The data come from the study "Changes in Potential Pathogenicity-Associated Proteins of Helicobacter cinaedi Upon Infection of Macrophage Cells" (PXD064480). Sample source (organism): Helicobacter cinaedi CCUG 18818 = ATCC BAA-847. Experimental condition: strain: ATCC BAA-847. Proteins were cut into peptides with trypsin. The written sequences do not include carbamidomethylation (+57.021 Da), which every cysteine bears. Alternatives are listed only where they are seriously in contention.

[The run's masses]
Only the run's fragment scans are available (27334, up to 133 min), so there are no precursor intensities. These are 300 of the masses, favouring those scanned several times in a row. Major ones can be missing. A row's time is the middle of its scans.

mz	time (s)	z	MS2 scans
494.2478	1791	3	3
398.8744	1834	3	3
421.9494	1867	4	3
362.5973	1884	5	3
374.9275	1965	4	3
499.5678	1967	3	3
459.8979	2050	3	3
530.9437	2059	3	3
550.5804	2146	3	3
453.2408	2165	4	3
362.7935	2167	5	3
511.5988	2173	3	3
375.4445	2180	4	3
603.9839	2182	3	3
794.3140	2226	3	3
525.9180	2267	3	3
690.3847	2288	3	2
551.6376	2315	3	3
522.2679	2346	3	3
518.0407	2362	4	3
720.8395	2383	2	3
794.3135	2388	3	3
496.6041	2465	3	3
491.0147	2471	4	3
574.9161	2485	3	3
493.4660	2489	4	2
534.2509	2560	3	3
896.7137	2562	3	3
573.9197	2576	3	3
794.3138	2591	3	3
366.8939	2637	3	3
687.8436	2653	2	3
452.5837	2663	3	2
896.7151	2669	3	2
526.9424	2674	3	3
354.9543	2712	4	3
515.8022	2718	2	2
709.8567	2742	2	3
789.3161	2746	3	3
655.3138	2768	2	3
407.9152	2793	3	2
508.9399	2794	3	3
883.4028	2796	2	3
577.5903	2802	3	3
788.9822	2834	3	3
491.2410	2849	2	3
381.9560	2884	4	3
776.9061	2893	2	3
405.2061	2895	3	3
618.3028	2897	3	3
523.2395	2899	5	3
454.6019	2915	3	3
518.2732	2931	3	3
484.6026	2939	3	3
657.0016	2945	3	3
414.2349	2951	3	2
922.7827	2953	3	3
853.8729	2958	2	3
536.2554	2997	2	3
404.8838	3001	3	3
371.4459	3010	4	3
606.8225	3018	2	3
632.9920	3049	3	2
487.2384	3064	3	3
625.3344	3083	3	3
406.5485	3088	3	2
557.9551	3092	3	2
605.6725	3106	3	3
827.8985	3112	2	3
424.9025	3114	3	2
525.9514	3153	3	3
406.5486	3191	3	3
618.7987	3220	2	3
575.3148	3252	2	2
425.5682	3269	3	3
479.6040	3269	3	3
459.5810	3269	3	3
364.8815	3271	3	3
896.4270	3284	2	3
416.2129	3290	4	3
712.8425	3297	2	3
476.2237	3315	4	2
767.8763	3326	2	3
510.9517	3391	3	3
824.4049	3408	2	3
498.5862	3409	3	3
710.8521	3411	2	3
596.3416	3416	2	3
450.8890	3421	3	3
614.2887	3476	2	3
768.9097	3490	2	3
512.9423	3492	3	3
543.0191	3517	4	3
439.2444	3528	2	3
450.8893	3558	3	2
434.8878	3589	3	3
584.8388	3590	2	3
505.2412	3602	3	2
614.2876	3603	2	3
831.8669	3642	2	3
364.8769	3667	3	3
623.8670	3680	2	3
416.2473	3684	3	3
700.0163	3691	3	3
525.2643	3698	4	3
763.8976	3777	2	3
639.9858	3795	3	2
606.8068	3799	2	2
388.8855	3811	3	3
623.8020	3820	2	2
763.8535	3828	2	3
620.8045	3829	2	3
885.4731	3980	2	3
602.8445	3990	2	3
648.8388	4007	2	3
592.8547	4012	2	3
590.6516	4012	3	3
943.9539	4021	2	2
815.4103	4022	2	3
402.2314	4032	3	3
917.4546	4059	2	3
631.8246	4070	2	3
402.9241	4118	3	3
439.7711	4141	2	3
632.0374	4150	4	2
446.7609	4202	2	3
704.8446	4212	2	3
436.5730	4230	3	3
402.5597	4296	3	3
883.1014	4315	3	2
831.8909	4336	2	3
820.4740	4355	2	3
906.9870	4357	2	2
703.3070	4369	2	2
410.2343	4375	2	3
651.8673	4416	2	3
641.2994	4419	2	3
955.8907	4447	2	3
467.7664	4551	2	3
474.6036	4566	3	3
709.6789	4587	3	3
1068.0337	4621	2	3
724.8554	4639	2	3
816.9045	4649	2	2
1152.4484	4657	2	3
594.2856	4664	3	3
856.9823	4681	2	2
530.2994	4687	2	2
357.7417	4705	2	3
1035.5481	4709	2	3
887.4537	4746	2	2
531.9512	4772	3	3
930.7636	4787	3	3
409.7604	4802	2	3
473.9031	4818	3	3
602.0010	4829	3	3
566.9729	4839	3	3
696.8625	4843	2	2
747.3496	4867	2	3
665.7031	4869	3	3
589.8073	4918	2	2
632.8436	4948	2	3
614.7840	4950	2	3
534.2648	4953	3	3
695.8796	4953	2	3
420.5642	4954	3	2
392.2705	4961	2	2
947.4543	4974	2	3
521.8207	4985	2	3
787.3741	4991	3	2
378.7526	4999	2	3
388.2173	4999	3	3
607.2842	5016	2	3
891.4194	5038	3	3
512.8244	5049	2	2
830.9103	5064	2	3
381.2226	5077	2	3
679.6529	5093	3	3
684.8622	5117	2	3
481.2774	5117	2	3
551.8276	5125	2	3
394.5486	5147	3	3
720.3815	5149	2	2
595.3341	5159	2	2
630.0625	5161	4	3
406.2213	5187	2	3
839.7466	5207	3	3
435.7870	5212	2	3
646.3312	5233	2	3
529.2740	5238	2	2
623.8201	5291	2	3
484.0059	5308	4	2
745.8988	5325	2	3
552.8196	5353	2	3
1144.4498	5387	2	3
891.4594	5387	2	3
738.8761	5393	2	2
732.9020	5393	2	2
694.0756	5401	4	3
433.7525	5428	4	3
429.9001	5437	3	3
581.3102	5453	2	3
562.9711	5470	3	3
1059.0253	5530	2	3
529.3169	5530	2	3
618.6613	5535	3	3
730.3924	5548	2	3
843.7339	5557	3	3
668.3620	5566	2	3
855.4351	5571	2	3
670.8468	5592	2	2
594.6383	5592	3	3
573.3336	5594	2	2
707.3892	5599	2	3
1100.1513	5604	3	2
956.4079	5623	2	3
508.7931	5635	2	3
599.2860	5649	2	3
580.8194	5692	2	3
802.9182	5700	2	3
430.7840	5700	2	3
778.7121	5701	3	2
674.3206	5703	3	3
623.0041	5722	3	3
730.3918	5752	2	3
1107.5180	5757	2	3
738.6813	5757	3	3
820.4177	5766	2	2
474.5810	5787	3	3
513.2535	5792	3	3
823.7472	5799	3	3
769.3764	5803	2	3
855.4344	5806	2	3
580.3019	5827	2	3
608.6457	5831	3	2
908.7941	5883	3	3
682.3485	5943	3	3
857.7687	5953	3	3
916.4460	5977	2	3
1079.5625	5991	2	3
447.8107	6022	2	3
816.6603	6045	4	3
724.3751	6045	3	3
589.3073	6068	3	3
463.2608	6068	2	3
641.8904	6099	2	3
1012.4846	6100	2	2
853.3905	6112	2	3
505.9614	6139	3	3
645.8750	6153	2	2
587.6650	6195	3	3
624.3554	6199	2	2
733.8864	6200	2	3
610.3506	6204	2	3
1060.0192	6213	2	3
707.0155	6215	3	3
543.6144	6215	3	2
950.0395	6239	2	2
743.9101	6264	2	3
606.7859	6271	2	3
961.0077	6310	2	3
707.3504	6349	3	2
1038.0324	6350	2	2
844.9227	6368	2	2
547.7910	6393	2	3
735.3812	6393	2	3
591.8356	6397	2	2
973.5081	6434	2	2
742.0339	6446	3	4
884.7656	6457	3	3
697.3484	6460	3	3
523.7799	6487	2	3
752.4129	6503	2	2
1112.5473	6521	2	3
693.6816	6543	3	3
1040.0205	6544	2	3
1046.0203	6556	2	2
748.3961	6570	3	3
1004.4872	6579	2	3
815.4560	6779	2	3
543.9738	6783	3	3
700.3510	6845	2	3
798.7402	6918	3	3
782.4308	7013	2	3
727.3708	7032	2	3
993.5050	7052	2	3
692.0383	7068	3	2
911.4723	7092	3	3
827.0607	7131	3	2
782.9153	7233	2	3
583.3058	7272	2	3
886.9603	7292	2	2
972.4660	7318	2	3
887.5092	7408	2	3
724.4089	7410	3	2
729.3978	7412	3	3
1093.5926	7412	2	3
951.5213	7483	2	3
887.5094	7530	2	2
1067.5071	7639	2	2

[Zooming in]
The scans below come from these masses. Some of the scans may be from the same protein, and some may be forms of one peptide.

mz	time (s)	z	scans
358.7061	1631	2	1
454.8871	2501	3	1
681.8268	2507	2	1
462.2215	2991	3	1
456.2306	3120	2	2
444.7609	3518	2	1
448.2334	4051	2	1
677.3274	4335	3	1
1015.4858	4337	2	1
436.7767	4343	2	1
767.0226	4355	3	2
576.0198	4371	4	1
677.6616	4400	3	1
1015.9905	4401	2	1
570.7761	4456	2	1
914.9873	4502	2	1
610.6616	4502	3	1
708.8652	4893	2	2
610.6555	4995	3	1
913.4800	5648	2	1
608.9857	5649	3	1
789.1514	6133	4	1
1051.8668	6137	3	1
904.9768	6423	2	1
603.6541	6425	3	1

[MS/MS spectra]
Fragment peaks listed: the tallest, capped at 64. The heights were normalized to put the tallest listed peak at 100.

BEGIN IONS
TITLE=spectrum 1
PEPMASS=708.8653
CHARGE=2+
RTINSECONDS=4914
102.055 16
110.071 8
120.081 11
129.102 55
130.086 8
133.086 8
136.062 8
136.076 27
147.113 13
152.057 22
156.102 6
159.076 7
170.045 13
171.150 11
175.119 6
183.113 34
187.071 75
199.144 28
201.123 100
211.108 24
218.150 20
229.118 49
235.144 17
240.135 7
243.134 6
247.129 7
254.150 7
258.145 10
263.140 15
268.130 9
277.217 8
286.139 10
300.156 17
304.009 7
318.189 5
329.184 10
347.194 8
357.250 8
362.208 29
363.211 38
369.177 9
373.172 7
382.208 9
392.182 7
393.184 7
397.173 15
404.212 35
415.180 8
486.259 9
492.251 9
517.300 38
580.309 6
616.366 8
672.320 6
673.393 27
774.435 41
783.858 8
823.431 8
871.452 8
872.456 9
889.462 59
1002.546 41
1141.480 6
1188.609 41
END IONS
Peak labels: {"147.113": "y1", "218.150": "y2", "347.194": "y3", "404.212": "y4", "517.300": "y5", "616.366": "y6", "673.393": "y7", "774.435": "y8", "889.462": "y9", "1002.546": "y10", "1188.609": "y12", "229.118": "b2", "286.139": "b3", "415.180": "b4", "129.102": "y1-H2O", "130.086": "y1-NH3", "329.184": "y3-H2O", "871.452": "y9-H2O", "211.108": "b2-H2O", "268.130": "b3-H2O", "397.173": "b4-H2O", "102.055": "a1", "201.123": "a2", "258.145": "a3", "159.076": "TG internal", "187.071": "GE internal", "243.134": "EL internal", "300.156": "GEL internal", "373.172": "DTGV internal", "872.456": "y9-H2O 13C"}
First choice: EVGELDTGVLGEAK (confidence 99%)

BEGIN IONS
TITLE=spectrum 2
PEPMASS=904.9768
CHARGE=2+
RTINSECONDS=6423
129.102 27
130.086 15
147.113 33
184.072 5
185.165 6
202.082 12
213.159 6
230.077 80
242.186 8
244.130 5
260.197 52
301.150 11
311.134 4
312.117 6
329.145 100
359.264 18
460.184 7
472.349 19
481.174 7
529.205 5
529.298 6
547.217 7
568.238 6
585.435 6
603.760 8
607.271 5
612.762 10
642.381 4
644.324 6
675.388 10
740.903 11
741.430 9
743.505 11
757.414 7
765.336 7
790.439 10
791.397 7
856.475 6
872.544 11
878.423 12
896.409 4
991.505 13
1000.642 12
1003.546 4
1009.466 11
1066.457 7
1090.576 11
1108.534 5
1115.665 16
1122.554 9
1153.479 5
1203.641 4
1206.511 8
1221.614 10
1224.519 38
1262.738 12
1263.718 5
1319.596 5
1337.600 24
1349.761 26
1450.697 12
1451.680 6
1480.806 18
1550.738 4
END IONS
Peak labels: {"147.113": "y1", "260.197": "y2", "359.264": "y3", "472.349": "y4", "585.435": "y5", "743.505": "y7", "872.544": "y8", "1000.642": "y9", "1115.665": "y10", "1262.738": "y11", "1349.761": "y12", "675.388": "y12²⁺", "1480.806": "y13", "740.903": "y13²⁺", "790.439": "y14²⁺", "230.077": "b2", "329.145": "b3", "460.184": "b4", "547.217": "b5", "1066.457": "b9", "1153.479": "b10", "1224.519": "b11", "612.762": "b11²⁺", "1337.600": "b12", "1450.697": "b13", "129.102": "y1-H2O", "130.086": "y1-NH3", "242.186": "y2-H2O", "311.134": "b3-H2O", "312.117": "b3-NH3", "529.205": "b5-H2O", "568.238": "b10-H2O²⁺", "1206.511": "b11-H2O", "603.760": "b11-H2O²⁺", "1319.596": "b12-H2O", "202.082": "a2", "301.150": "a3", "185.165": "LV-CO internal", "213.159": "LV internal", "244.130": "DK internal", "481.174": "MSFD internal"}
First choice: NDVMSFDKESAILVLK (confidence 99%)

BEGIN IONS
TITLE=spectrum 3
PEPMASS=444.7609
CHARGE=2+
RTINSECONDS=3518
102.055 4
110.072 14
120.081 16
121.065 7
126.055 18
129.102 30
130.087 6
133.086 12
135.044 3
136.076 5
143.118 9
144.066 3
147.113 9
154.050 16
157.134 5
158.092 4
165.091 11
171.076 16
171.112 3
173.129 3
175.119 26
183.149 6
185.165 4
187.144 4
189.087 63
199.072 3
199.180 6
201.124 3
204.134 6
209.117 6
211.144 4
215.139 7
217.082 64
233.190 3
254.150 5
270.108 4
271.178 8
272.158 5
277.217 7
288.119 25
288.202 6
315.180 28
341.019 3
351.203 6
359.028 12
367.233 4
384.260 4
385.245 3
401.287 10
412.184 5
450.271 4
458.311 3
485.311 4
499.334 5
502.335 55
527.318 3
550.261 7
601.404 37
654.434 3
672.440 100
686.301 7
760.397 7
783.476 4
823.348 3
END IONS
Peak labels: {"175.119": "y1", "288.202": "y2", "401.287": "y3", "502.335": "y4", "601.404": "y5", "672.440": "y6", "217.082": "b2", "288.119": "b3", "158.092": "y1-NH3", "271.178": "y2-NH3", "384.260": "y3-NH3", "485.311": "y4-NH3", "654.434": "y6-H2O", "783.476": "y7-H2O", "199.072": "b2-H2O", "270.108": "b3-H2O", "189.087": "a2", "143.118": "AV-CO internal", "171.112": "AV internal", "173.129": "VT-CO internal", "187.144": "TL-CO internal", "201.124": "VT internal", "215.139": "TL internal", "254.150": "AVT-H2O internal", "272.158": "AVT internal", "385.245": "AVTL internal", "102.055": "immonium E"}
First choice: SEAVTLLR (confidence 99%)

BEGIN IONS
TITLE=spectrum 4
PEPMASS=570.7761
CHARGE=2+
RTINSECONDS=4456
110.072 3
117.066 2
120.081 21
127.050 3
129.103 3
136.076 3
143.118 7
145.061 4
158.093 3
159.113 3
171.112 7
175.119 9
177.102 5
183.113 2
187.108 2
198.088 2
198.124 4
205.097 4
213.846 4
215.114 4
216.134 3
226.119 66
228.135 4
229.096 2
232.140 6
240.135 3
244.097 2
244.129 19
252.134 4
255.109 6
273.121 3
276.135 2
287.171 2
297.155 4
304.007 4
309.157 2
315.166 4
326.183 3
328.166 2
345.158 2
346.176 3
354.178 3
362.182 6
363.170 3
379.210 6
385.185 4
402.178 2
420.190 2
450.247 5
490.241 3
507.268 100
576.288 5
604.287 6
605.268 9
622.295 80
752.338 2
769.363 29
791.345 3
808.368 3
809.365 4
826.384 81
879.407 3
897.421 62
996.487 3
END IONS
Peak labels: {"175.119": "y1", "232.140": "y2", "379.210": "y3", "450.247": "y4", "507.268": "y5", "622.295": "y6", "769.363": "y7", "385.185": "y7²⁺", "826.384": "y8", "897.421": "y9", "996.487": "y10", "145.061": "b2", "244.129": "b3", "315.166": "b4", "158.093": "y1-NH3", "215.114": "y2-NH3", "362.182": "y3-NH3", "490.241": "y5-NH3", "605.268": "y6-NH3", "752.338": "y7-NH3", "809.365": "y8-NH3", "127.050": "b2-H2O", "226.119": "b3-H2O", "297.155": "b4-H2O", "354.178": "b5-H2O", "117.066": "a2", "216.134": "a3", "287.171": "a4", "143.118": "VA-CO internal", "159.113": "SV-CO internal", "171.112": "VA internal", "177.102": "GF-CO internal", "187.108": "SV internal", "205.097": "GF internal", "228.135": "VAG internal", "276.135": "AGF internal", "120.081": "immonium F"}
First choice: GSVAGFN[Deamidated]GAFGR (confidence 99%)

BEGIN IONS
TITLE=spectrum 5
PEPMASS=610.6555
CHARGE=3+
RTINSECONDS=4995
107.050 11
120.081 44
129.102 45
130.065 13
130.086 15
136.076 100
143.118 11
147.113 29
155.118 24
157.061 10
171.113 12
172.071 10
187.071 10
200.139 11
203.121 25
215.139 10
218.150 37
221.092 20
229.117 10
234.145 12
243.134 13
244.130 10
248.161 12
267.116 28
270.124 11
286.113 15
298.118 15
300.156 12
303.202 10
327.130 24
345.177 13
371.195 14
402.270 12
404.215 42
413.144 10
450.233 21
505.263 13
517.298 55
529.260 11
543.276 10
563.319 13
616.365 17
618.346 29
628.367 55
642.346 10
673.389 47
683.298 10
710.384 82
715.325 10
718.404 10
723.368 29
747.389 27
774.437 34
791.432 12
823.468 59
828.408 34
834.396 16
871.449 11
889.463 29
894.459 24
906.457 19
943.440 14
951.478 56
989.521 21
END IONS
Against scan 1, the neutral mass is about 413.23 Da heavier. The peaks in common include that scan's y1, y2, y4, y5, y6, y7, y8 and y9. Shifted by that mass: scan 1's b2 to 642.346 (b6 here), b4 to 828.408 (b8 here).
Peak labels: {"147.113": "y1", "218.150": "y2", "404.215": "y4", "517.298": "y5", "616.365": "y6", "673.389": "y7", "774.437": "y8", "889.463": "y9", "171.113": "b2", "543.276": "b5", "642.346": "b6", "828.408": "b8", "129.102": "y1-H2O", "130.086": "y1-NH3", "200.139": "y2-H2O", "871.449": "y9-H2O", "143.118": "a2", "300.156": "GEL internal", "371.195": "LGEA internal"}
First choice: LGN[Deamidated]KEVGELDTGVLGEAK (confidence 95%)

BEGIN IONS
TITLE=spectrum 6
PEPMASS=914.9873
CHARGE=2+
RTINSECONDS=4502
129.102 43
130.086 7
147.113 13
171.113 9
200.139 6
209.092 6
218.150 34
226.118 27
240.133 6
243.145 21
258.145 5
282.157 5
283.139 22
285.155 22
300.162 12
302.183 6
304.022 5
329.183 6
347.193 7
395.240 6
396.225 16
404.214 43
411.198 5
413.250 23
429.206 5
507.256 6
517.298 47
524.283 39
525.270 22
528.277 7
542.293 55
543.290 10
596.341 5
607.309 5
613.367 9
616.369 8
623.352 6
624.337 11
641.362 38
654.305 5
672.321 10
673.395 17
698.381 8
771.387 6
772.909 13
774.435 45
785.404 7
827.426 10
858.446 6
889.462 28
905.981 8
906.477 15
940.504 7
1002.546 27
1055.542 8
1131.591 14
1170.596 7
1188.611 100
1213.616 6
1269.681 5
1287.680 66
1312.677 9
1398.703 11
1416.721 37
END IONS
Relative to scan 5, this peptide measures about 0.98 Da lighter. Shared peaks include scan 5's y1, y2, y4, y5, y6, y7, y8 and y9. Moved by the same mass: scan 5's b5 to 542.293, b6 to 641.362, b8 to 827.426.
Peak labels: {"147.113": "y1", "218.150": "y2", "347.193": "y3", "404.214": "y4", "517.298": "y5", "616.369": "y6", "673.395": "y7", "774.435": "y8", "889.462": "y9", "1002.546": "y10", "1131.591": "y11", "1188.611": "y12", "1287.680": "y13", "1416.721": "y14", "772.909": "y15²⁺", "858.446": "y17²⁺", "171.113": "b2", "285.155": "b3", "413.250": "b4", "542.293": "b5", "641.362": "b6", "698.381": "b7", "827.426": "b8", "940.504": "b9", "1055.542": "b10", "528.277": "b10²⁺", "1213.616": "b12", "607.309": "b12²⁺", "1312.677": "b13", "129.102": "y1-H2O", "130.086": "y1-NH3", "200.139": "y2-H2O", "329.183": "y3-H2O", "1170.596": "y12-H2O", "1398.703": "y14-H2O", "395.240": "b4-H2O", "396.225": "b4-NH3", "524.283": "b5-H2O", "525.270": "b5-NH3", "623.352": "b6-H2O", "624.337": "b6-NH3", "613.367": "a6", "905.981": "precursor-H2O²⁺", "906.477": "precursor-NH3²⁺", "240.133": "KE-H2O internal", "243.145": "NK internal", "258.145": "KE internal", "429.206": "GNKE internal"}
First choice: LGNKEVGELDTGVLGEAK (confidence 99%)

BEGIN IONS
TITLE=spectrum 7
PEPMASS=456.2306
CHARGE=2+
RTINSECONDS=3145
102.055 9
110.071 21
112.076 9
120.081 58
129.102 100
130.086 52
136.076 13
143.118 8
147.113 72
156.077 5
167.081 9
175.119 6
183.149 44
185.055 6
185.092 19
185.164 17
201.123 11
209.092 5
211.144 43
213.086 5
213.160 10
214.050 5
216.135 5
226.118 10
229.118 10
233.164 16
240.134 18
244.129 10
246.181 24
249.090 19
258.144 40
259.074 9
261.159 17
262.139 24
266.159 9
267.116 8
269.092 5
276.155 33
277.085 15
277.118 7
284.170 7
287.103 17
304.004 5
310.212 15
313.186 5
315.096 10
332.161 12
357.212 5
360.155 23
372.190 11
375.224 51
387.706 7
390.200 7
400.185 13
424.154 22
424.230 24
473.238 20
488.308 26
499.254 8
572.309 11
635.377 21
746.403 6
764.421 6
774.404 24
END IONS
Peak labels: {"147.113": "y1", "276.155": "y2", "375.224": "y3", "488.308": "y4", "635.377": "y5", "764.421": "y6", "277.085": "b2", "424.154": "b3", "129.102": "y1-H2O", "130.086": "y1-NH3", "258.144": "y2-H2O", "357.212": "y3-H2O", "746.403": "y6-H2O", "213.086": "b2-CH4SO", "259.074": "b2-H2O", "360.155": "b3-CH4SO", "473.238": "b4-CH4SO", "572.309": "b5-CH4SO", "249.090": "a2", "424.230": "precursor-CH4SO²⁺", "372.190": "EFI-H2O internal", "390.200": "EFI internal", "102.055": "immonium E", "120.081": "immonium F"}
First choice: M[Oxidation]EFIVEK (confidence 99%)

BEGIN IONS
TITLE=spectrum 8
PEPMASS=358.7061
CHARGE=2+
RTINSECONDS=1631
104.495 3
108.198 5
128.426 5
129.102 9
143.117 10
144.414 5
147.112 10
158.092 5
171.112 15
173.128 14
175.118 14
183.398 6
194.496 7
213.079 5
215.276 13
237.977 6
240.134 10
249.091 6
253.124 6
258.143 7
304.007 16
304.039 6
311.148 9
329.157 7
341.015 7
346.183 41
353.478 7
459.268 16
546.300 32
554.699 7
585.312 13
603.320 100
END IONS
Peak labels: {"175.118": "y1", "346.183": "y3", "459.268": "y4", "546.300": "y5", "603.320": "y6", "171.112": "b2", "258.143": "b3", "158.092": "y1-NH3", "329.157": "y3-NH3", "585.312": "y6-H2O", "240.134": "b3-H2O", "143.117": "a2"}
First choice: LGSIGNR (confidence 99%)

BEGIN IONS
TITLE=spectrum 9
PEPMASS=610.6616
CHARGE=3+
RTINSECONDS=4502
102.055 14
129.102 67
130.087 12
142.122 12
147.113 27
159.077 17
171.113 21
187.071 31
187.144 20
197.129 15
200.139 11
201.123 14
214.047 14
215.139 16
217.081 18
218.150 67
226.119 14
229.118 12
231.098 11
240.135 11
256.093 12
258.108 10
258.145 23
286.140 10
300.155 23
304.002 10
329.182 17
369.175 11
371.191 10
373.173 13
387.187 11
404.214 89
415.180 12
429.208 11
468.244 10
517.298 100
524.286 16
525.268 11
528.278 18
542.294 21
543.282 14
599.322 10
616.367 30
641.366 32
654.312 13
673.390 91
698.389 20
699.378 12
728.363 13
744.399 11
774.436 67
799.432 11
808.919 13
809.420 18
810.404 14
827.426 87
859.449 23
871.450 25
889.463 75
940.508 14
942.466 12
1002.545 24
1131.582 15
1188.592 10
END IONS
Peak labels: {"147.113": "y1", "218.150": "y2", "404.214": "y4", "517.298": "y5", "616.367": "y6", "673.390": "y7", "774.436": "y8", "889.463": "y9", "1002.545": "y10", "1131.582": "y11", "171.113": "b2", "542.294": "b5", "641.366": "b6", "698.389": "b7", "827.426": "b8", "940.508": "b9", "129.102": "y1-H2O", "130.087": "y1-NH3", "200.139": "y2-H2O", "201.123": "y2-NH3", "329.182": "y3-H2O", "387.187": "y4-NH3", "871.450": "y9-H2O", "524.286": "b5-H2O", "525.268": "b5-NH3", "809.420": "b8-H2O", "810.404": "b8-NH3", "799.432": "a8", "159.077": "TG internal", "187.071": "GE internal", "217.081": "DT internal", "229.118": "EV internal", "240.135": "KE-H2O internal", "258.108": "GEA internal", "258.145": "KE internal", "286.140": "EVG internal", "300.155": "GEL internal", "371.191": "LGEA internal", "373.173": "DTGV internal", "415.180": "EVGE internal", "429.208": "GNKE internal", "102.055": "immonium E"}
First choice: LGNKEVGELDTGVLGEAK via the M+1 peak (confidence 99%)

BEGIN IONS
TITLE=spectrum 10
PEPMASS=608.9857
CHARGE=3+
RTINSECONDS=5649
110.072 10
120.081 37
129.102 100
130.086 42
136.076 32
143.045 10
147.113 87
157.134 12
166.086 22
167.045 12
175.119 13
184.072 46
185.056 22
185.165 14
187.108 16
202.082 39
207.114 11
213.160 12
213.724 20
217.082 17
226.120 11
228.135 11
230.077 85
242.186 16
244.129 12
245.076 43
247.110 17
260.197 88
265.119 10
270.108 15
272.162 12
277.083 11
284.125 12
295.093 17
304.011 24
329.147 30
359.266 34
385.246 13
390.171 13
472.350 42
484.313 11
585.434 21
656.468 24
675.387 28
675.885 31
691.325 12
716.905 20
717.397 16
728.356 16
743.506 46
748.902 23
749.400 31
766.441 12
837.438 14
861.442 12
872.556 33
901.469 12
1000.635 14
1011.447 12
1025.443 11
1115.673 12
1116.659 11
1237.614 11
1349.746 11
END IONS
Compared with scan 2, the neutral mass is about 16.00 Da heavier. Recurring here: scan 2's y4, y5, y7, y8, y9, y10, y12 and y12²⁺. Shifted by that mass, divided by the ion's charge: that scan's y13²⁺ to 748.902.
Peak labels: {"147.113": "y1", "260.197": "y2", "359.266": "y3", "472.350": "y4", "585.434": "y5", "656.468": "y6", "743.506": "y7", "872.556": "y8", "1000.635": "y9", "1115.673": "y10", "1349.746": "y12", "675.387": "y12²⁺", "748.902": "y13²⁺", "230.077": "b2", "329.147": "b3", "129.102": "y1-H2O", "130.086": "y1-NH3", "242.186": "y2-H2O", "716.905": "y13-CH4SO²⁺", "202.082": "a2", "185.165": "LV-CO internal", "213.160": "LV internal", "217.082": "ES internal", "244.129": "DK internal", "247.110": "VM[Oxidation] internal", "272.162": "SAI internal", "385.246": "SAIL internal", "120.081": "immonium F", "675.885": "y12²⁺ 13C", "749.400": "y13²⁺ 13C"}
First choice: NDVM[Oxidation]SFDKESAILVLK (confidence 99%)

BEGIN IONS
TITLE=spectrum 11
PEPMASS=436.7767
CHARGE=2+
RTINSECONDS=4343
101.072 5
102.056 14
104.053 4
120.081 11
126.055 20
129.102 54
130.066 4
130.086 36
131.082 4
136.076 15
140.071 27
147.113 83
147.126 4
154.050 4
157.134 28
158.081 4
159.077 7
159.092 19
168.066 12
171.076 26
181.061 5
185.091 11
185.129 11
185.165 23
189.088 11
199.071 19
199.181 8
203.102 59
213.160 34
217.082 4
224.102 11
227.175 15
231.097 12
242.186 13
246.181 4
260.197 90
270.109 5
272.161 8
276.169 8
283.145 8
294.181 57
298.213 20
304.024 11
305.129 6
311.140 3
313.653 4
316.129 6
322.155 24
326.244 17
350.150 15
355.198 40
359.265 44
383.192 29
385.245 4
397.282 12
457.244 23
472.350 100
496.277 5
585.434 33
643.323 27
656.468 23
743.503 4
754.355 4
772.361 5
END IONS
Against scan 2, the neutral mass is about 936.40 Da lighter. Shared peaks include that scan's y1, y2, y3, y4, y5 and y7. Moved by the same mass: scan 2's b10 to 217.082 (b2 here).
Peak labels: {"147.113": "y1", "260.197": "y2", "359.265": "y3", "472.350": "y4", "585.434": "y5", "656.468": "y6", "743.503": "y7", "217.082": "b2", "129.102": "y1-H2O", "130.086": "y1-NH3", "242.186": "y2-H2O", "199.071": "b2-H2O", "270.109": "b3-H2O", "383.192": "b4-H2O", "496.277": "b5-H2O", "102.056": "a1", "189.088": "a2", "272.161": "SAI internal", "298.213": "AIL internal", "326.244": "ILV internal", "385.245": "SAIL internal", "397.282": "AILV internal"}
First choice: ESAILVLK (confidence 99%)

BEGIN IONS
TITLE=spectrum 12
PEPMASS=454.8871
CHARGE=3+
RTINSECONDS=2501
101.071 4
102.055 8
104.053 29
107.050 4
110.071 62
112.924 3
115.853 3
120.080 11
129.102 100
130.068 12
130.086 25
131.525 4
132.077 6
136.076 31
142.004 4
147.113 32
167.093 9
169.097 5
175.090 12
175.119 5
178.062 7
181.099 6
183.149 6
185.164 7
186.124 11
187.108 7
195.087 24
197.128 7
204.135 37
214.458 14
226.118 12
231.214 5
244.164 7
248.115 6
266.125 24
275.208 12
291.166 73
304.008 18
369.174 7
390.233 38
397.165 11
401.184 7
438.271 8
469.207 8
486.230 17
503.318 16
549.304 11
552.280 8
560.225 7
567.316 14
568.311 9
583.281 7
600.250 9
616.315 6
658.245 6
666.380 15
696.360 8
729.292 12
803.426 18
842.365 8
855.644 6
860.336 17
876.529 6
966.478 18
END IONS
Peak labels: {"147.113": "y1", "204.135": "y2", "291.166": "y3", "390.233": "y4", "503.318": "y5", "803.426": "y8", "966.478": "y9", "552.280": "y10²⁺", "616.315": "y12²⁺", "397.165": "b4", "560.225": "b5", "860.336": "b8", "129.102": "y1-H2O", "130.086": "y1-NH3", "186.124": "y2-H2O", "187.108": "y2-NH3", "175.090": "a2", "167.093": "GH-CO internal", "195.087": "GH internal", "266.125": "AGH internal", "102.055": "immonium E", "104.053": "immonium M", "110.071": "immonium H", "136.076": "immonium Y"}
First choice: MAGHYGNELVSGK (confidence 99%)

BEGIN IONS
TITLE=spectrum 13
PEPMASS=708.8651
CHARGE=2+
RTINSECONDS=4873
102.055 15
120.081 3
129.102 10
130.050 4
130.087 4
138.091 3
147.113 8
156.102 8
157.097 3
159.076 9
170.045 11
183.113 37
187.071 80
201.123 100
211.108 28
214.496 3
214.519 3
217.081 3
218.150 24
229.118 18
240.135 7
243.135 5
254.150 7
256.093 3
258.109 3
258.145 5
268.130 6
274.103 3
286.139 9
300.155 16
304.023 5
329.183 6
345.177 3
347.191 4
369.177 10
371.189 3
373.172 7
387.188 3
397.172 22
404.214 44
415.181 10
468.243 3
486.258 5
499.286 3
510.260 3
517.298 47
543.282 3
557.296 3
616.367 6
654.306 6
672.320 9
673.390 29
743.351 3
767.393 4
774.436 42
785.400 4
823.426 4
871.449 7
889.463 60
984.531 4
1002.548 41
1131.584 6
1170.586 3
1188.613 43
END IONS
The same precursor as scan 1. The peaks in common include that scan's y4, y5, y6, y7, y8, y9, y10 and y12.
Peak labels: {"147.113": "y1", "218.150": "y2", "347.191": "y3", "404.214": "y4", "517.298": "y5", "616.367": "y6", "673.390": "y7", "774.436": "y8", "889.463": "y9", "1002.548": "y10", "1131.584": "y11", "1188.613": "y12", "229.118": "b2", "286.139": "b3", "415.181": "b4", "129.102": "y1-H2O", "130.087": "y1-NH3", "329.183": "y3-H2O", "387.188": "y4-NH3", "499.286": "y5-H2O", "871.449": "y9-H2O", "984.531": "y10-H2O", "557.296": "y11-H2O²⁺", "211.108": "b2-H2O", "268.130": "b3-H2O", "397.172": "b4-H2O", "510.260": "b5-H2O", "102.055": "a1", "201.123": "a2", "258.145": "a3", "157.097": "VG internal", "159.076": "TG internal", "187.071": "GE internal", "217.081": "DT internal", "243.135": "EL internal", "256.093": "DTG-H2O internal", "258.109": "GEA internal", "274.103": "DTG internal", "300.155": "GEL internal", "371.189": "LGEA internal", "373.172": "DTGV internal"}
First choice: EVGELDTGVLGEAK (confidence 99%)

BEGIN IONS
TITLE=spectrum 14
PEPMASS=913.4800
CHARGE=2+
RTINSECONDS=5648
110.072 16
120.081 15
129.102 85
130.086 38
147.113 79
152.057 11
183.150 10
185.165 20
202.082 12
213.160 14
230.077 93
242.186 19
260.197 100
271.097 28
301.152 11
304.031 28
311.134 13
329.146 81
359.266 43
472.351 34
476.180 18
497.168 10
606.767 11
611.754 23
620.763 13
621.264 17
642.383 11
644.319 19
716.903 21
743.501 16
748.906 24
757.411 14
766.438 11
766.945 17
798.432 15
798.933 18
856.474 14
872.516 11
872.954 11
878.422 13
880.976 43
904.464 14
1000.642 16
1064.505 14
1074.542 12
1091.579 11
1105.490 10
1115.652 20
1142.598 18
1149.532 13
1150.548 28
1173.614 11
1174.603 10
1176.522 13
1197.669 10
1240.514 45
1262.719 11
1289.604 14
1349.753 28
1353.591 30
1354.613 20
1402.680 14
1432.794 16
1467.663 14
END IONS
Peak labels: {"147.113": "y1", "260.197": "y2", "359.266": "y3", "472.351": "y4", "743.501": "y7", "1000.642": "y9", "1115.652": "y10", "1262.719": "y11", "1349.753": "y12", "748.906": "y13²⁺", "798.432": "y14²⁺", "230.077": "b2", "329.146": "b3", "476.180": "b4", "1240.514": "b11", "620.763": "b11²⁺", "1353.591": "b12", "129.102": "y1-H2O", "130.086": "y1-NH3", "242.186": "y2-H2O", "1432.794": "y13-CH4SO", "716.903": "y13-CH4SO²⁺", "766.438": "y14-CH4SO²⁺", "311.134": "b3-H2O", "1176.522": "b11-CH4SO", "611.754": "b11-H2O²⁺", "1289.604": "b12-CH4SO", "1402.680": "b13-CH4SO", "202.082": "a2", "301.152": "a3", "880.976": "precursor-CH4SO²⁺", "904.464": "precursor-NH3²⁺", "185.165": "LV-CO internal", "213.160": "LV internal", "497.168": "M[Oxidation]SFD internal", "120.081": "immonium F", "621.264": "b11²⁺ 13C", "766.945": "y14-CH4SO²⁺ 13C", "798.933": "y14²⁺ 13C"}
First choice: NDVM[Oxidation]SFDKESAILVLK via the M+1 peak (confidence 99%)

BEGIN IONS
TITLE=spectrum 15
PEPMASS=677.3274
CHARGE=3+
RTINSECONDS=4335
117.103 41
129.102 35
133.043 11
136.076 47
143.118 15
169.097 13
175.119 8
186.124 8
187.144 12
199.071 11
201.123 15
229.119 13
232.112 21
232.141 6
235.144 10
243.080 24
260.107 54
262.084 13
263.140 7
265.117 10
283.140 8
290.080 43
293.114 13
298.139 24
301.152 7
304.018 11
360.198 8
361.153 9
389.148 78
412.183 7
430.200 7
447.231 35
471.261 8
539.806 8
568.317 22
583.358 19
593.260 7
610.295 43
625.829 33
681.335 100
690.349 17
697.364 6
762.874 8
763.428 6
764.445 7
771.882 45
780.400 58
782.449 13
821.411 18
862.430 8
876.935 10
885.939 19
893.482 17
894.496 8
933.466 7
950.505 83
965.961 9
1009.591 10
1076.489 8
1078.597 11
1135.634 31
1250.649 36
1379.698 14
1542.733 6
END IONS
Peak labels: {"175.119": "y1", "232.141": "y2", "360.198": "y3", "447.231": "y4", "610.295": "y5", "681.335": "y6", "780.400": "y7", "893.482": "y8", "950.505": "y9", "1078.597": "y10", "539.806": "y10²⁺", "1135.634": "y11", "568.317": "y11²⁺", "1250.649": "y12", "625.829": "y12²⁺", "1379.698": "y13", "690.349": "y13²⁺", "1542.733": "y14", "771.882": "y14²⁺", "821.411": "y15²⁺", "885.939": "y16²⁺", "965.961": "y17²⁺", "260.107": "b2", "389.148": "b3", "430.200": "y4-NH3", "593.260": "y5-NH3", "933.466": "y9-NH3", "762.874": "y14-H2O²⁺", "876.935": "y16-H2O²⁺", "232.112": "a2", "361.153": "a3", "186.124": "GK internal", "201.123": "EV-CO internal", "229.119": "EV internal", "235.144": "VY-CO internal", "262.084": "CE-CO internal", "263.140": "VY internal", "265.117": "YE-CO internal", "290.080": "CE internal", "293.114": "YE internal", "301.152": "N[Deamidated]GK internal", "133.043": "immonium C(cam)", "136.076": "immonium Y"}
First choice: VCEVYEN[Deamidated]GKGLVAYSQGR (confidence 99%)

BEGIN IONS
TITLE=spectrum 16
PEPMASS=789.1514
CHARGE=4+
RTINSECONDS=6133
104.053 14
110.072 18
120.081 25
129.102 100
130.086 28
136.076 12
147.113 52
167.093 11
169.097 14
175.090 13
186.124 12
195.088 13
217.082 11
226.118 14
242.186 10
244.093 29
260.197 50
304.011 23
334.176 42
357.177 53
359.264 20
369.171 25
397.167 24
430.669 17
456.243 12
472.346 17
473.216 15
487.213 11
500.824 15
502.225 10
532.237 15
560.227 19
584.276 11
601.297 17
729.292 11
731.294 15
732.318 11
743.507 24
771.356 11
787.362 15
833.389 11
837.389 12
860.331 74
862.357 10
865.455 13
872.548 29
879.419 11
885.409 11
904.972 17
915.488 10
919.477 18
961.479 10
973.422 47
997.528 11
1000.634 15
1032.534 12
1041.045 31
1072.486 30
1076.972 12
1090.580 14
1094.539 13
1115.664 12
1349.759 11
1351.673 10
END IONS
Peak labels: {"147.113": "y1", "260.197": "y2", "359.264": "y3", "472.346": "y4", "743.507": "y7", "872.548": "y8", "1000.634": "y9", "500.824": "y9²⁺", "1115.664": "y10", "1349.759": "y12", "904.972": "y16²⁺", "997.528": "y18²⁺", "1041.045": "y19²⁺", "1090.580": "y20²⁺", "919.477": "y25³⁺", "397.167": "b4", "560.227": "b5", "731.294": "b7", "860.331": "b8", "430.669": "b8²⁺", "973.422": "b9", "487.213": "b9²⁺", "1072.486": "b10", "787.362": "b15²⁺", "1076.972": "b20²⁺", "129.102": "y1-H2O", "130.086": "y1-NH3", "242.186": "y2-H2O", "1032.534": "y19-NH3²⁺", "175.090": "a2", "369.171": "a4", "167.093": "GH-CO internal", "186.124": "GK internal", "195.088": "GH internal", "217.082": "ES internal", "244.093": "NE internal", "357.177": "NEL internal", "456.243": "NELV internal", "104.053": "immonium M", "110.072": "immonium H", "120.081": "immonium F", "136.076": "immonium Y"}
First choice: MAGHYGNELVSGKNDVMSFDKESAILVLK via the M+1 peak (confidence 99%)

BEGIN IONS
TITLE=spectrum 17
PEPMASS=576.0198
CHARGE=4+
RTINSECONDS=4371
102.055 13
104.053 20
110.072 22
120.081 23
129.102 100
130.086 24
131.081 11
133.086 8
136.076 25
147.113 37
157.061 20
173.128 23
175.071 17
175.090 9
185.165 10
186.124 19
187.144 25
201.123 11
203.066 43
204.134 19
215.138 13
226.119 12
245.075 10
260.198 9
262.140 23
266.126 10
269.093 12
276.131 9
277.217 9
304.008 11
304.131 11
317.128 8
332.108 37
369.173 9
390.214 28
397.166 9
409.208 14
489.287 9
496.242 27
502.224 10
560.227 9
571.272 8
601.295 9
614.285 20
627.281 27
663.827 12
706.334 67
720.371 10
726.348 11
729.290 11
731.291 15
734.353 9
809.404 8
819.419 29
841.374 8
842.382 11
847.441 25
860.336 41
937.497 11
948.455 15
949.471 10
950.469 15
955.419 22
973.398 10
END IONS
Peak labels: {"147.113": "y1", "262.140": "y2", "409.208": "y3", "496.242": "y4", "627.281": "y5", "726.348": "y6", "841.374": "y7", "955.419": "y8", "614.285": "y11²⁺", "663.827": "y12²⁺", "720.371": "y13²⁺", "397.166": "b4", "560.227": "b5", "731.291": "b7", "860.336": "b8", "129.102": "y1-H2O", "130.086": "y1-NH3", "175.090": "a2", "369.173": "a4", "266.126": "AGH internal", "102.055": "immonium E", "104.053": "immonium M", "110.072": "immonium H", "120.081": "immonium F", "136.076": "immonium Y", "842.382": "y7 13C"}
First choice: MAGHYGNELVSGKNDVMSFDK via the M+2 peak (confidence 99%)

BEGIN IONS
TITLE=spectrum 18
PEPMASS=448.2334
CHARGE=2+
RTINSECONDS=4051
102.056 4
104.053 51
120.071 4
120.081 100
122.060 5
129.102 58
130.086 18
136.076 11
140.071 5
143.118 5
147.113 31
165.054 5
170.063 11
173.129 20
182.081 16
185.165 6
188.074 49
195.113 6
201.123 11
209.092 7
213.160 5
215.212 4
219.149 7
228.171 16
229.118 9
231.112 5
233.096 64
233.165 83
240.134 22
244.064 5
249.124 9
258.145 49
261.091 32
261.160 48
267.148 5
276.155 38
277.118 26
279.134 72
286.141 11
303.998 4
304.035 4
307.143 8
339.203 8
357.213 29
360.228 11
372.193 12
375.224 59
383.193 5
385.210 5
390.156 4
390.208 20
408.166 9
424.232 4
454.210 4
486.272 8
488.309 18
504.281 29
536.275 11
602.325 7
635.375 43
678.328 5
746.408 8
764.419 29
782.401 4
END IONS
Against scan 7, the neutral mass is about 15.99 Da lighter. The peaks in common include that scan's y1, y2, y3, y4, y5 and y6. Moved by the same mass: that scan's b2 to 261.091.
Peak labels: {"147.113": "y1", "276.155": "y2", "375.224": "y3", "488.309": "y4", "635.375": "y5", "764.419": "y6", "261.091": "b2", "129.102": "y1-H2O", "130.086": "y1-NH3", "258.145": "y2-H2O", "357.213": "y3-H2O", "746.408": "y6-H2O", "233.096": "a2", "185.165": "IV-CO internal", "201.123": "VE-CO internal", "213.160": "IV internal", "229.118": "VE internal", "233.165": "FI-CO internal", "249.124": "EF-CO internal", "261.160": "FI internal", "277.118": "EF internal", "360.228": "FIV internal", "102.056": "immonium E", "104.053": "immonium M", "120.081": "immonium F"}
First choice: MEFIVEK (confidence 99%)

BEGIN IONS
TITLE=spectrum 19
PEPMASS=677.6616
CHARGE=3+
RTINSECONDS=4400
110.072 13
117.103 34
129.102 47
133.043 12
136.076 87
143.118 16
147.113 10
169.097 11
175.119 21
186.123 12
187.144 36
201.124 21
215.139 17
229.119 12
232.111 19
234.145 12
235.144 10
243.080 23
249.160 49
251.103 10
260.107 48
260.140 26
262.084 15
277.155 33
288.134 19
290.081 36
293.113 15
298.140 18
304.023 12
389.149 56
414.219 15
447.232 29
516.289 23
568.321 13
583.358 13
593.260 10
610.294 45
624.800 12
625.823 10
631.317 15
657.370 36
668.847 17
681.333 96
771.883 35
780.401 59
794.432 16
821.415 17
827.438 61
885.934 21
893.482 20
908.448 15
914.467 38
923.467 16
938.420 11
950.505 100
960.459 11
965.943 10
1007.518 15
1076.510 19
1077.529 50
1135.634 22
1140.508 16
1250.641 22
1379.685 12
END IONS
Peak labels: {"175.119": "y1", "447.232": "y4", "610.294": "y5", "681.333": "y6", "780.401": "y7", "893.482": "y8", "950.505": "y9", "1135.634": "y11", "568.321": "y11²⁺", "1250.641": "y12", "625.823": "y12²⁺", "1379.685": "y13", "771.883": "y14²⁺", "821.415": "y15²⁺", "885.934": "y16²⁺", "965.943": "y17²⁺", "260.107": "b2", "389.149": "b3", "593.260": "y5-NH3", "232.111": "a2", "186.123": "GK internal", "201.124": "EV-CO internal", "229.119": "EV internal", "251.103": "YS internal", "262.084": "CE-CO internal", "290.081": "CE internal", "293.113": "YE internal", "133.043": "immonium C(cam)", "136.076": "immonium Y"}
First choice: VCEVYEN[Deamidated]GKGLVAYSQGR via the M+1 peak (confidence 90%)

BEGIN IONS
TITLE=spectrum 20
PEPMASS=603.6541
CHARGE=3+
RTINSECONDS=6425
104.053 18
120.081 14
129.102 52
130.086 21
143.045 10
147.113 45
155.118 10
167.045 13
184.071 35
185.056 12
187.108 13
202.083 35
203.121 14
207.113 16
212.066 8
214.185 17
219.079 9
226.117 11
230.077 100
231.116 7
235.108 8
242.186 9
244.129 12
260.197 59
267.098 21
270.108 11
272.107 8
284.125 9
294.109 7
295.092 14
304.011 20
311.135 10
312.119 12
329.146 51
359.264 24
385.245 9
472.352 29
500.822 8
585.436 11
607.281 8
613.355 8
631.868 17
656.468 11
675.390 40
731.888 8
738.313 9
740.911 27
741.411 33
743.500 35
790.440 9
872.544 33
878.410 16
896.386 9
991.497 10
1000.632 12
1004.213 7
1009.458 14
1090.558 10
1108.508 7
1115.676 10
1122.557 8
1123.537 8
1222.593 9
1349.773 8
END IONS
Same neutral mass as scan 2, in a different charge state and at about the same time. Recurring here: that scan's y7, y8, y9, y10, y12, y12²⁺, y13²⁺ and y14²⁺.
Peak labels: {"147.113": "y1", "260.197": "y2", "359.264": "y3", "472.352": "y4", "585.436": "y5", "656.468": "y6", "743.500": "y7", "872.544": "y8", "1000.632": "y9", "500.822": "y9²⁺", "1115.676": "y10", "631.868": "y11²⁺", "1349.773": "y12", "675.390": "y12²⁺", "740.911": "y13²⁺", "790.440": "y14²⁺", "230.077": "b2", "329.146": "b3", "129.102": "y1-H2O", "130.086": "y1-NH3", "242.186": "y2-H2O", "212.066": "b2-H2O", "311.135": "b3-H2O", "312.119": "b3-NH3", "202.083": "a2", "203.121": "VM-CO internal", "207.113": "SF-CO internal", "219.079": "MS internal", "231.116": "VM internal", "235.108": "SF internal", "244.129": "DK internal", "385.245": "SAIL internal", "104.053": "immonium M", "120.081": "immonium F", "741.411": "y13²⁺ 13C"}
First choice: NDVMSFDKESAILVLK (confidence 99%)

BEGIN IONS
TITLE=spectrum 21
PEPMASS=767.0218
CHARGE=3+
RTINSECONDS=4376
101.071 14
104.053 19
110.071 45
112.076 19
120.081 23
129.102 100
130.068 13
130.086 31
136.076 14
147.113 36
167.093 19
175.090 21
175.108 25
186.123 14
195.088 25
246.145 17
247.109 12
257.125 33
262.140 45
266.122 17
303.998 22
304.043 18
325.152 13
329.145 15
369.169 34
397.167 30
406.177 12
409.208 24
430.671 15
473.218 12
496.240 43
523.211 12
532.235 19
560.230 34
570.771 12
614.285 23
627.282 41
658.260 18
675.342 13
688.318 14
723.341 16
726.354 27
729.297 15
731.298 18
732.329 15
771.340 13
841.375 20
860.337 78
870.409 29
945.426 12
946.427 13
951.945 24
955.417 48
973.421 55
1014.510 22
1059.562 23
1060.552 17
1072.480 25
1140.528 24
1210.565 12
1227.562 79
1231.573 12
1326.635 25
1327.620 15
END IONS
Compared with scan 12, the neutral mass is about 936.40 Da heavier. Recurring here: that scan's b4, b5, b8 and y1. Moved by the same mass: that scan's y2 to 1140.528 (y10 here), y3 to 1227.562 (y11 here), y4 to 1326.635 (y12 here).
Peak labels: {"147.113": "y1", "262.140": "y2", "409.208": "y3", "496.240": "y4", "627.282": "y5", "726.354": "y6", "841.375": "y7", "955.417": "y8", "1140.528": "y10", "570.771": "y10²⁺", "1227.562": "y11", "614.285": "y11²⁺", "1326.635": "y12", "870.409": "y16²⁺", "951.945": "y17²⁺", "723.341": "y20³⁺", "397.167": "b4", "560.230": "b5", "731.298": "b7", "860.337": "b8", "430.671": "b8²⁺", "973.421": "b9", "1072.480": "b10", "129.102": "y1-H2O", "130.086": "y1-NH3", "1327.620": "b13-NH3", "175.090": "a2", "369.169": "a4", "532.235": "a5", "945.426": "a9", "167.093": "GH-CO internal", "186.123": "GK internal", "195.088": "GH internal", "266.122": "AGH internal", "329.145": "NDV internal", "104.053": "immonium M", "110.071": "immonium H", "120.081": "immonium F", "136.076": "immonium Y", "946.427": "a9 13C"}
First choice: MAGHYGNELVSGKNDVMSFDK (confidence 99%)

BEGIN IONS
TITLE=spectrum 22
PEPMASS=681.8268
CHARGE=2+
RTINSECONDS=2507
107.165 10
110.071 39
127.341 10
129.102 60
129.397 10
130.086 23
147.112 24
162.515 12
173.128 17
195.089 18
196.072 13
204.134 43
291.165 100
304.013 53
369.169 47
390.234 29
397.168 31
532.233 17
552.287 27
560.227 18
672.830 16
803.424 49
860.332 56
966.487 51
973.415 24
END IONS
The same neutral mass as scan 12, at another charge and at about the same time. Shared peaks include that scan's b5, b8, y1, y2, y3, y4, y8 and y9.
Peak labels: {"147.112": "y1", "204.134": "y2", "291.165": "y3", "390.234": "y4", "803.424": "y8", "966.487": "y9", "397.168": "b4", "560.227": "b5", "860.332": "b8", "973.415": "b9", "129.102": "y1-H2O", "130.086": "y1-NH3", "369.169": "a4", "532.233": "a5", "195.089": "GH internal", "110.071": "immonium H"}
First choice: MAGHYGNELVSGK (confidence 99%)

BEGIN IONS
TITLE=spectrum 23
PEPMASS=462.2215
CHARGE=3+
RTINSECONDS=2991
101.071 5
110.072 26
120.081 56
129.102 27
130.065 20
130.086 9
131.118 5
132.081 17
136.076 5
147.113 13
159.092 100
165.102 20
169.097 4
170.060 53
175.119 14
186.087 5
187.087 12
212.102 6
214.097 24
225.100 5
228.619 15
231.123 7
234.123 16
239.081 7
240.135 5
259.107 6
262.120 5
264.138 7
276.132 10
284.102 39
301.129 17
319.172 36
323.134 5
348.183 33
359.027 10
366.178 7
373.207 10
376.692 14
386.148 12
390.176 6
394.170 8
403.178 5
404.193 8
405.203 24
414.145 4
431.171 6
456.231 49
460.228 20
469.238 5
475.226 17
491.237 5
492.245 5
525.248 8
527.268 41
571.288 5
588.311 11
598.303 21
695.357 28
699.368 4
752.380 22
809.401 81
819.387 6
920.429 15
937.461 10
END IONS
Peak labels: {"175.119": "y1", "319.172": "y3", "456.231": "y4", "228.619": "y4²⁺", "527.268": "y5", "264.138": "y5²⁺", "598.303": "y6", "695.357": "y7", "348.183": "y7²⁺", "752.380": "y8", "376.692": "y8²⁺", "809.401": "y9", "405.203": "y9²⁺", "937.461": "y10", "469.238": "y10²⁺", "301.129": "b2", "920.429": "y10-NH3", "460.228": "y10-H2O²⁺", "284.102": "b2-NH3", "431.171": "b3-NH3", "169.097": "PA internal", "186.087": "QG internal", "212.102": "GGP internal", "234.123": "NF-CO internal", "240.135": "PAA internal", "262.120": "NF internal", "276.132": "FQ internal", "390.176": "NFQ internal", "101.071": "immonium Q", "110.072": "immonium H", "120.081": "immonium F", "159.092": "immonium W"}
First choice: WNFQGGPAAHGSR (confidence 99%)

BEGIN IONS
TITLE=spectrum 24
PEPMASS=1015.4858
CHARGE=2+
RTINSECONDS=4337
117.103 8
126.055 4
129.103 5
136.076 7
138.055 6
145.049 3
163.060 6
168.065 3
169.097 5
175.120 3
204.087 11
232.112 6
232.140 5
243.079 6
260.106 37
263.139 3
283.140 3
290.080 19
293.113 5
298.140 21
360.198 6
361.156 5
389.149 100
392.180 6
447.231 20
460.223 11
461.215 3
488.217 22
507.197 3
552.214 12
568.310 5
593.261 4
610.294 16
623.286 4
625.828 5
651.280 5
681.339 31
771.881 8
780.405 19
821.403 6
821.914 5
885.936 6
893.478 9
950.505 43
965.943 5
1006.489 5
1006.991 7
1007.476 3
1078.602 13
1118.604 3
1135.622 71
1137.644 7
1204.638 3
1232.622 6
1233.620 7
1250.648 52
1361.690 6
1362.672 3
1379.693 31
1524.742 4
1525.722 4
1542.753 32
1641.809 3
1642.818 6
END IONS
The same neutral mass as scan 15, in a different charge state and at about the same time. The peaks in common include scan 15's y11²⁺, y12, y12²⁺, y13, y14, y14²⁺, y16²⁺ and y17²⁺.
Peak labels: {"175.120": "y1", "232.140": "y2", "360.198": "y3", "447.231": "y4", "610.294": "y5", "780.405": "y7", "893.478": "y8", "950.505": "y9", "1078.602": "y10", "1135.622": "y11", "568.310": "y11²⁺", "1250.648": "y12", "625.828": "y12²⁺", "1379.693": "y13", "1542.753": "y14", "771.881": "y14²⁺", "1641.809": "y15", "885.936": "y16²⁺", "965.943": "y17²⁺", "260.106": "b2", "389.149": "b3", "488.217": "b4", "651.280": "b5", "1118.604": "y11-NH3", "1233.620": "y12-NH3", "1361.690": "y13-H2O", "1362.672": "y13-NH3", "1524.742": "y14-H2O", "1525.722": "y14-NH3", "232.112": "a2", "361.156": "a3", "460.223": "a4", "623.286": "a5", "1006.489": "precursor-H2O²⁺", "263.139": "VY internal", "290.080": "CE internal", "293.113": "YE internal", "392.180": "EVY internal", "552.214": "CEVY internal", "136.076": "immonium Y", "1006.991": "precursor-H2O²⁺ 13C", "1642.818": "y15 13C"}
First choice: VCEVYEN[Deamidated]GKGLVAYSQGR (confidence 99%)

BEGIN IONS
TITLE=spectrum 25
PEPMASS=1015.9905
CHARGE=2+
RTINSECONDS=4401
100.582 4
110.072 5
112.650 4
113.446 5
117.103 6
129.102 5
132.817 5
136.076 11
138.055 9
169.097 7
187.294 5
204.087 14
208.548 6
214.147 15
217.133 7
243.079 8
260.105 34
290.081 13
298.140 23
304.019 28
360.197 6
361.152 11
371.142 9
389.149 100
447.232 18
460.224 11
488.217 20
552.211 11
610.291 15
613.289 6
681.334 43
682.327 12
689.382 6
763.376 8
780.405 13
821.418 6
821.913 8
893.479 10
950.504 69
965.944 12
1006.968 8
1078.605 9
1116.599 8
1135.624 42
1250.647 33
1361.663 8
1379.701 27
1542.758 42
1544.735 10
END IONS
Peak labels: {"360.197": "y3", "447.232": "y4", "610.291": "y5", "681.334": "y6", "780.405": "y7", "893.479": "y8", "950.504": "y9", "1078.605": "y10", "1135.624": "y11", "1250.647": "y12", "1379.701": "y13", "1542.758": "y14", "821.418": "y15²⁺", "965.944": "y17²⁺", "260.105": "b2", "389.149": "b3", "488.217": "b4", "763.376": "y7-NH3", "1361.663": "y13-H2O", "371.142": "b3-H2O", "361.152": "a3", "460.224": "a4", "1006.968": "precursor-NH3²⁺", "290.081": "CE internal", "552.211": "CEVY internal", "136.076": "immonium Y", "821.913": "y15²⁺ 13C"}
First choice: VCEVYEN[Deamidated]GKGLVAYSQGR via the M+1 peak (confidence 90%)

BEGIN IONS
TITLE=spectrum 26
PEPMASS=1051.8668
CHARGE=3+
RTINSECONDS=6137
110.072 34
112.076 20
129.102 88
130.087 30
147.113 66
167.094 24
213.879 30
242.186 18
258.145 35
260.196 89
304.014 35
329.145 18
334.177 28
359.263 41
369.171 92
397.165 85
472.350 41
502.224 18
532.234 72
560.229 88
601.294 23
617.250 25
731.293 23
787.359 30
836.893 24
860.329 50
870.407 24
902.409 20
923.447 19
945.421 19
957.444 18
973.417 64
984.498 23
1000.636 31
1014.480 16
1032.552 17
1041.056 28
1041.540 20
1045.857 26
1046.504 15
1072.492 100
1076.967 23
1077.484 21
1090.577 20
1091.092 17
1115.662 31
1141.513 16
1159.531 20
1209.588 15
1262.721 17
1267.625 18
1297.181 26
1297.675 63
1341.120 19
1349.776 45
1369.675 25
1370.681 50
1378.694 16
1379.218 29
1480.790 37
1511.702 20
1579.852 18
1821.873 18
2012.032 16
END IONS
Peak labels: {"147.113": "y1", "260.196": "y2", "359.263": "y3", "472.350": "y4", "1000.636": "y9", "1115.662": "y10", "1262.721": "y11", "1349.776": "y12", "1480.790": "y13", "1579.852": "y14", "1041.056": "y19²⁺", "1090.577": "y20²⁺", "1297.181": "y24²⁺", "1378.694": "y25²⁺", "397.165": "b4", "560.229": "b5", "617.250": "b6", "731.293": "b7", "860.329": "b8", "973.417": "b9", "1072.492": "b10", "1159.531": "b11", "787.359": "b15²⁺", "836.893": "b16²⁺", "902.409": "b17²⁺", "1076.967": "b20²⁺", "1341.120": "b25²⁺", "129.102": "y1-H2O", "130.087": "y1-NH3", "242.186": "y2-H2O", "1032.552": "y19-NH3²⁺", "1141.513": "b11-H2O", "369.171": "a4", "532.234": "a5", "945.421": "a9", "1045.857": "precursor-NH3³⁺", "258.145": "KE internal", "329.145": "NDV internal", "110.072": "immonium H", "1297.675": "y24²⁺ 13C"}
First choice: MAGHYGNELVSGKNDVMSFDKESAILVLK via the M+1 peak (confidence 99%)

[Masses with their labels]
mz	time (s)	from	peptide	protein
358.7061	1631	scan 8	LGSIGNR	rplC
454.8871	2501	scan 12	MAGHYGNELVSGK	rplC
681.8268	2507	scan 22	MAGHYGNELVSGK	rplC
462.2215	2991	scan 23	WNFQGGPAAHGSR	rplC
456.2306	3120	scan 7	M[Oxidation]EFIVEK	rplC
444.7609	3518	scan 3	SEAVTLLR	rplC
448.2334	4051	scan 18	MEFIVEK	rplC
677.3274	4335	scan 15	VCEVYEN[Deamidated]GKGLVAYSQGR	rplC
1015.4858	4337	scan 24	VCEVYEN[Deamidated]GKGLVAYSQGR	rplC
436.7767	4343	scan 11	ESAILVLK	rplC
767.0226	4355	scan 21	MAGHYGNELVSGKNDVMSFDK	rplC
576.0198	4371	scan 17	MAGHYGNELVSGKNDVMSFDK via the M+2 peak	rplC
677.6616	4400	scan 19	VCEVYEN[Deamidated]GKGLVAYSQGR via the M+1 peak	rplC
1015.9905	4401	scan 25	VCEVYEN[Deamidated]GKGLVAYSQGR via the M+1 peak	rplC
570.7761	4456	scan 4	GSVAGFN[Deamidated]GAFGR	rplC
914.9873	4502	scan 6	LGNKEVGELDTGVLGEAK	rplC
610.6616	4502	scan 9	LGNKEVGELDTGVLGEAK via the M+1 peak	rplC
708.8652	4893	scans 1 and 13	EVGELDTGVLGEAK	rplC
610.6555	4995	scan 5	LGN[Deamidated]KEVGELDTGVLGEAK	rplC
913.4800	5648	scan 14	NDVM[Oxidation]SFDKESAILVLK via the M+1 peak	rplC
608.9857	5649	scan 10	NDVM[Oxidation]SFDKESAILVLK	rplC
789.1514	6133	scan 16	MAGHYGNELVSGKNDVMSFDKESAILVLK via the M+1 peak	rplC
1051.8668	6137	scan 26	MAGHYGNELVSGKNDVMSFDKESAILVLK via the M+1 peak	rplC
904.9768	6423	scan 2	NDVMSFDKESAILVLK	rplC
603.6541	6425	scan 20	NDVMSFDKESAILVLK	rplC

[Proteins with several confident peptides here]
- Scans 1, 2, 3, 4, 5, 6, 7, 8, 9, 10, 11, 12, 13, 14, 15, 16, 17, 18, 19, 20, 21, 22, 23, 24, 25 and 26: 13 peptides of 50S ribosomal protein L3 (rplC, A0AAI8MLM1). These scans cover residues 1-7, 18-25, 31-48, 75-92, 112-124, 129-135 and 147-187 of its 192 residues.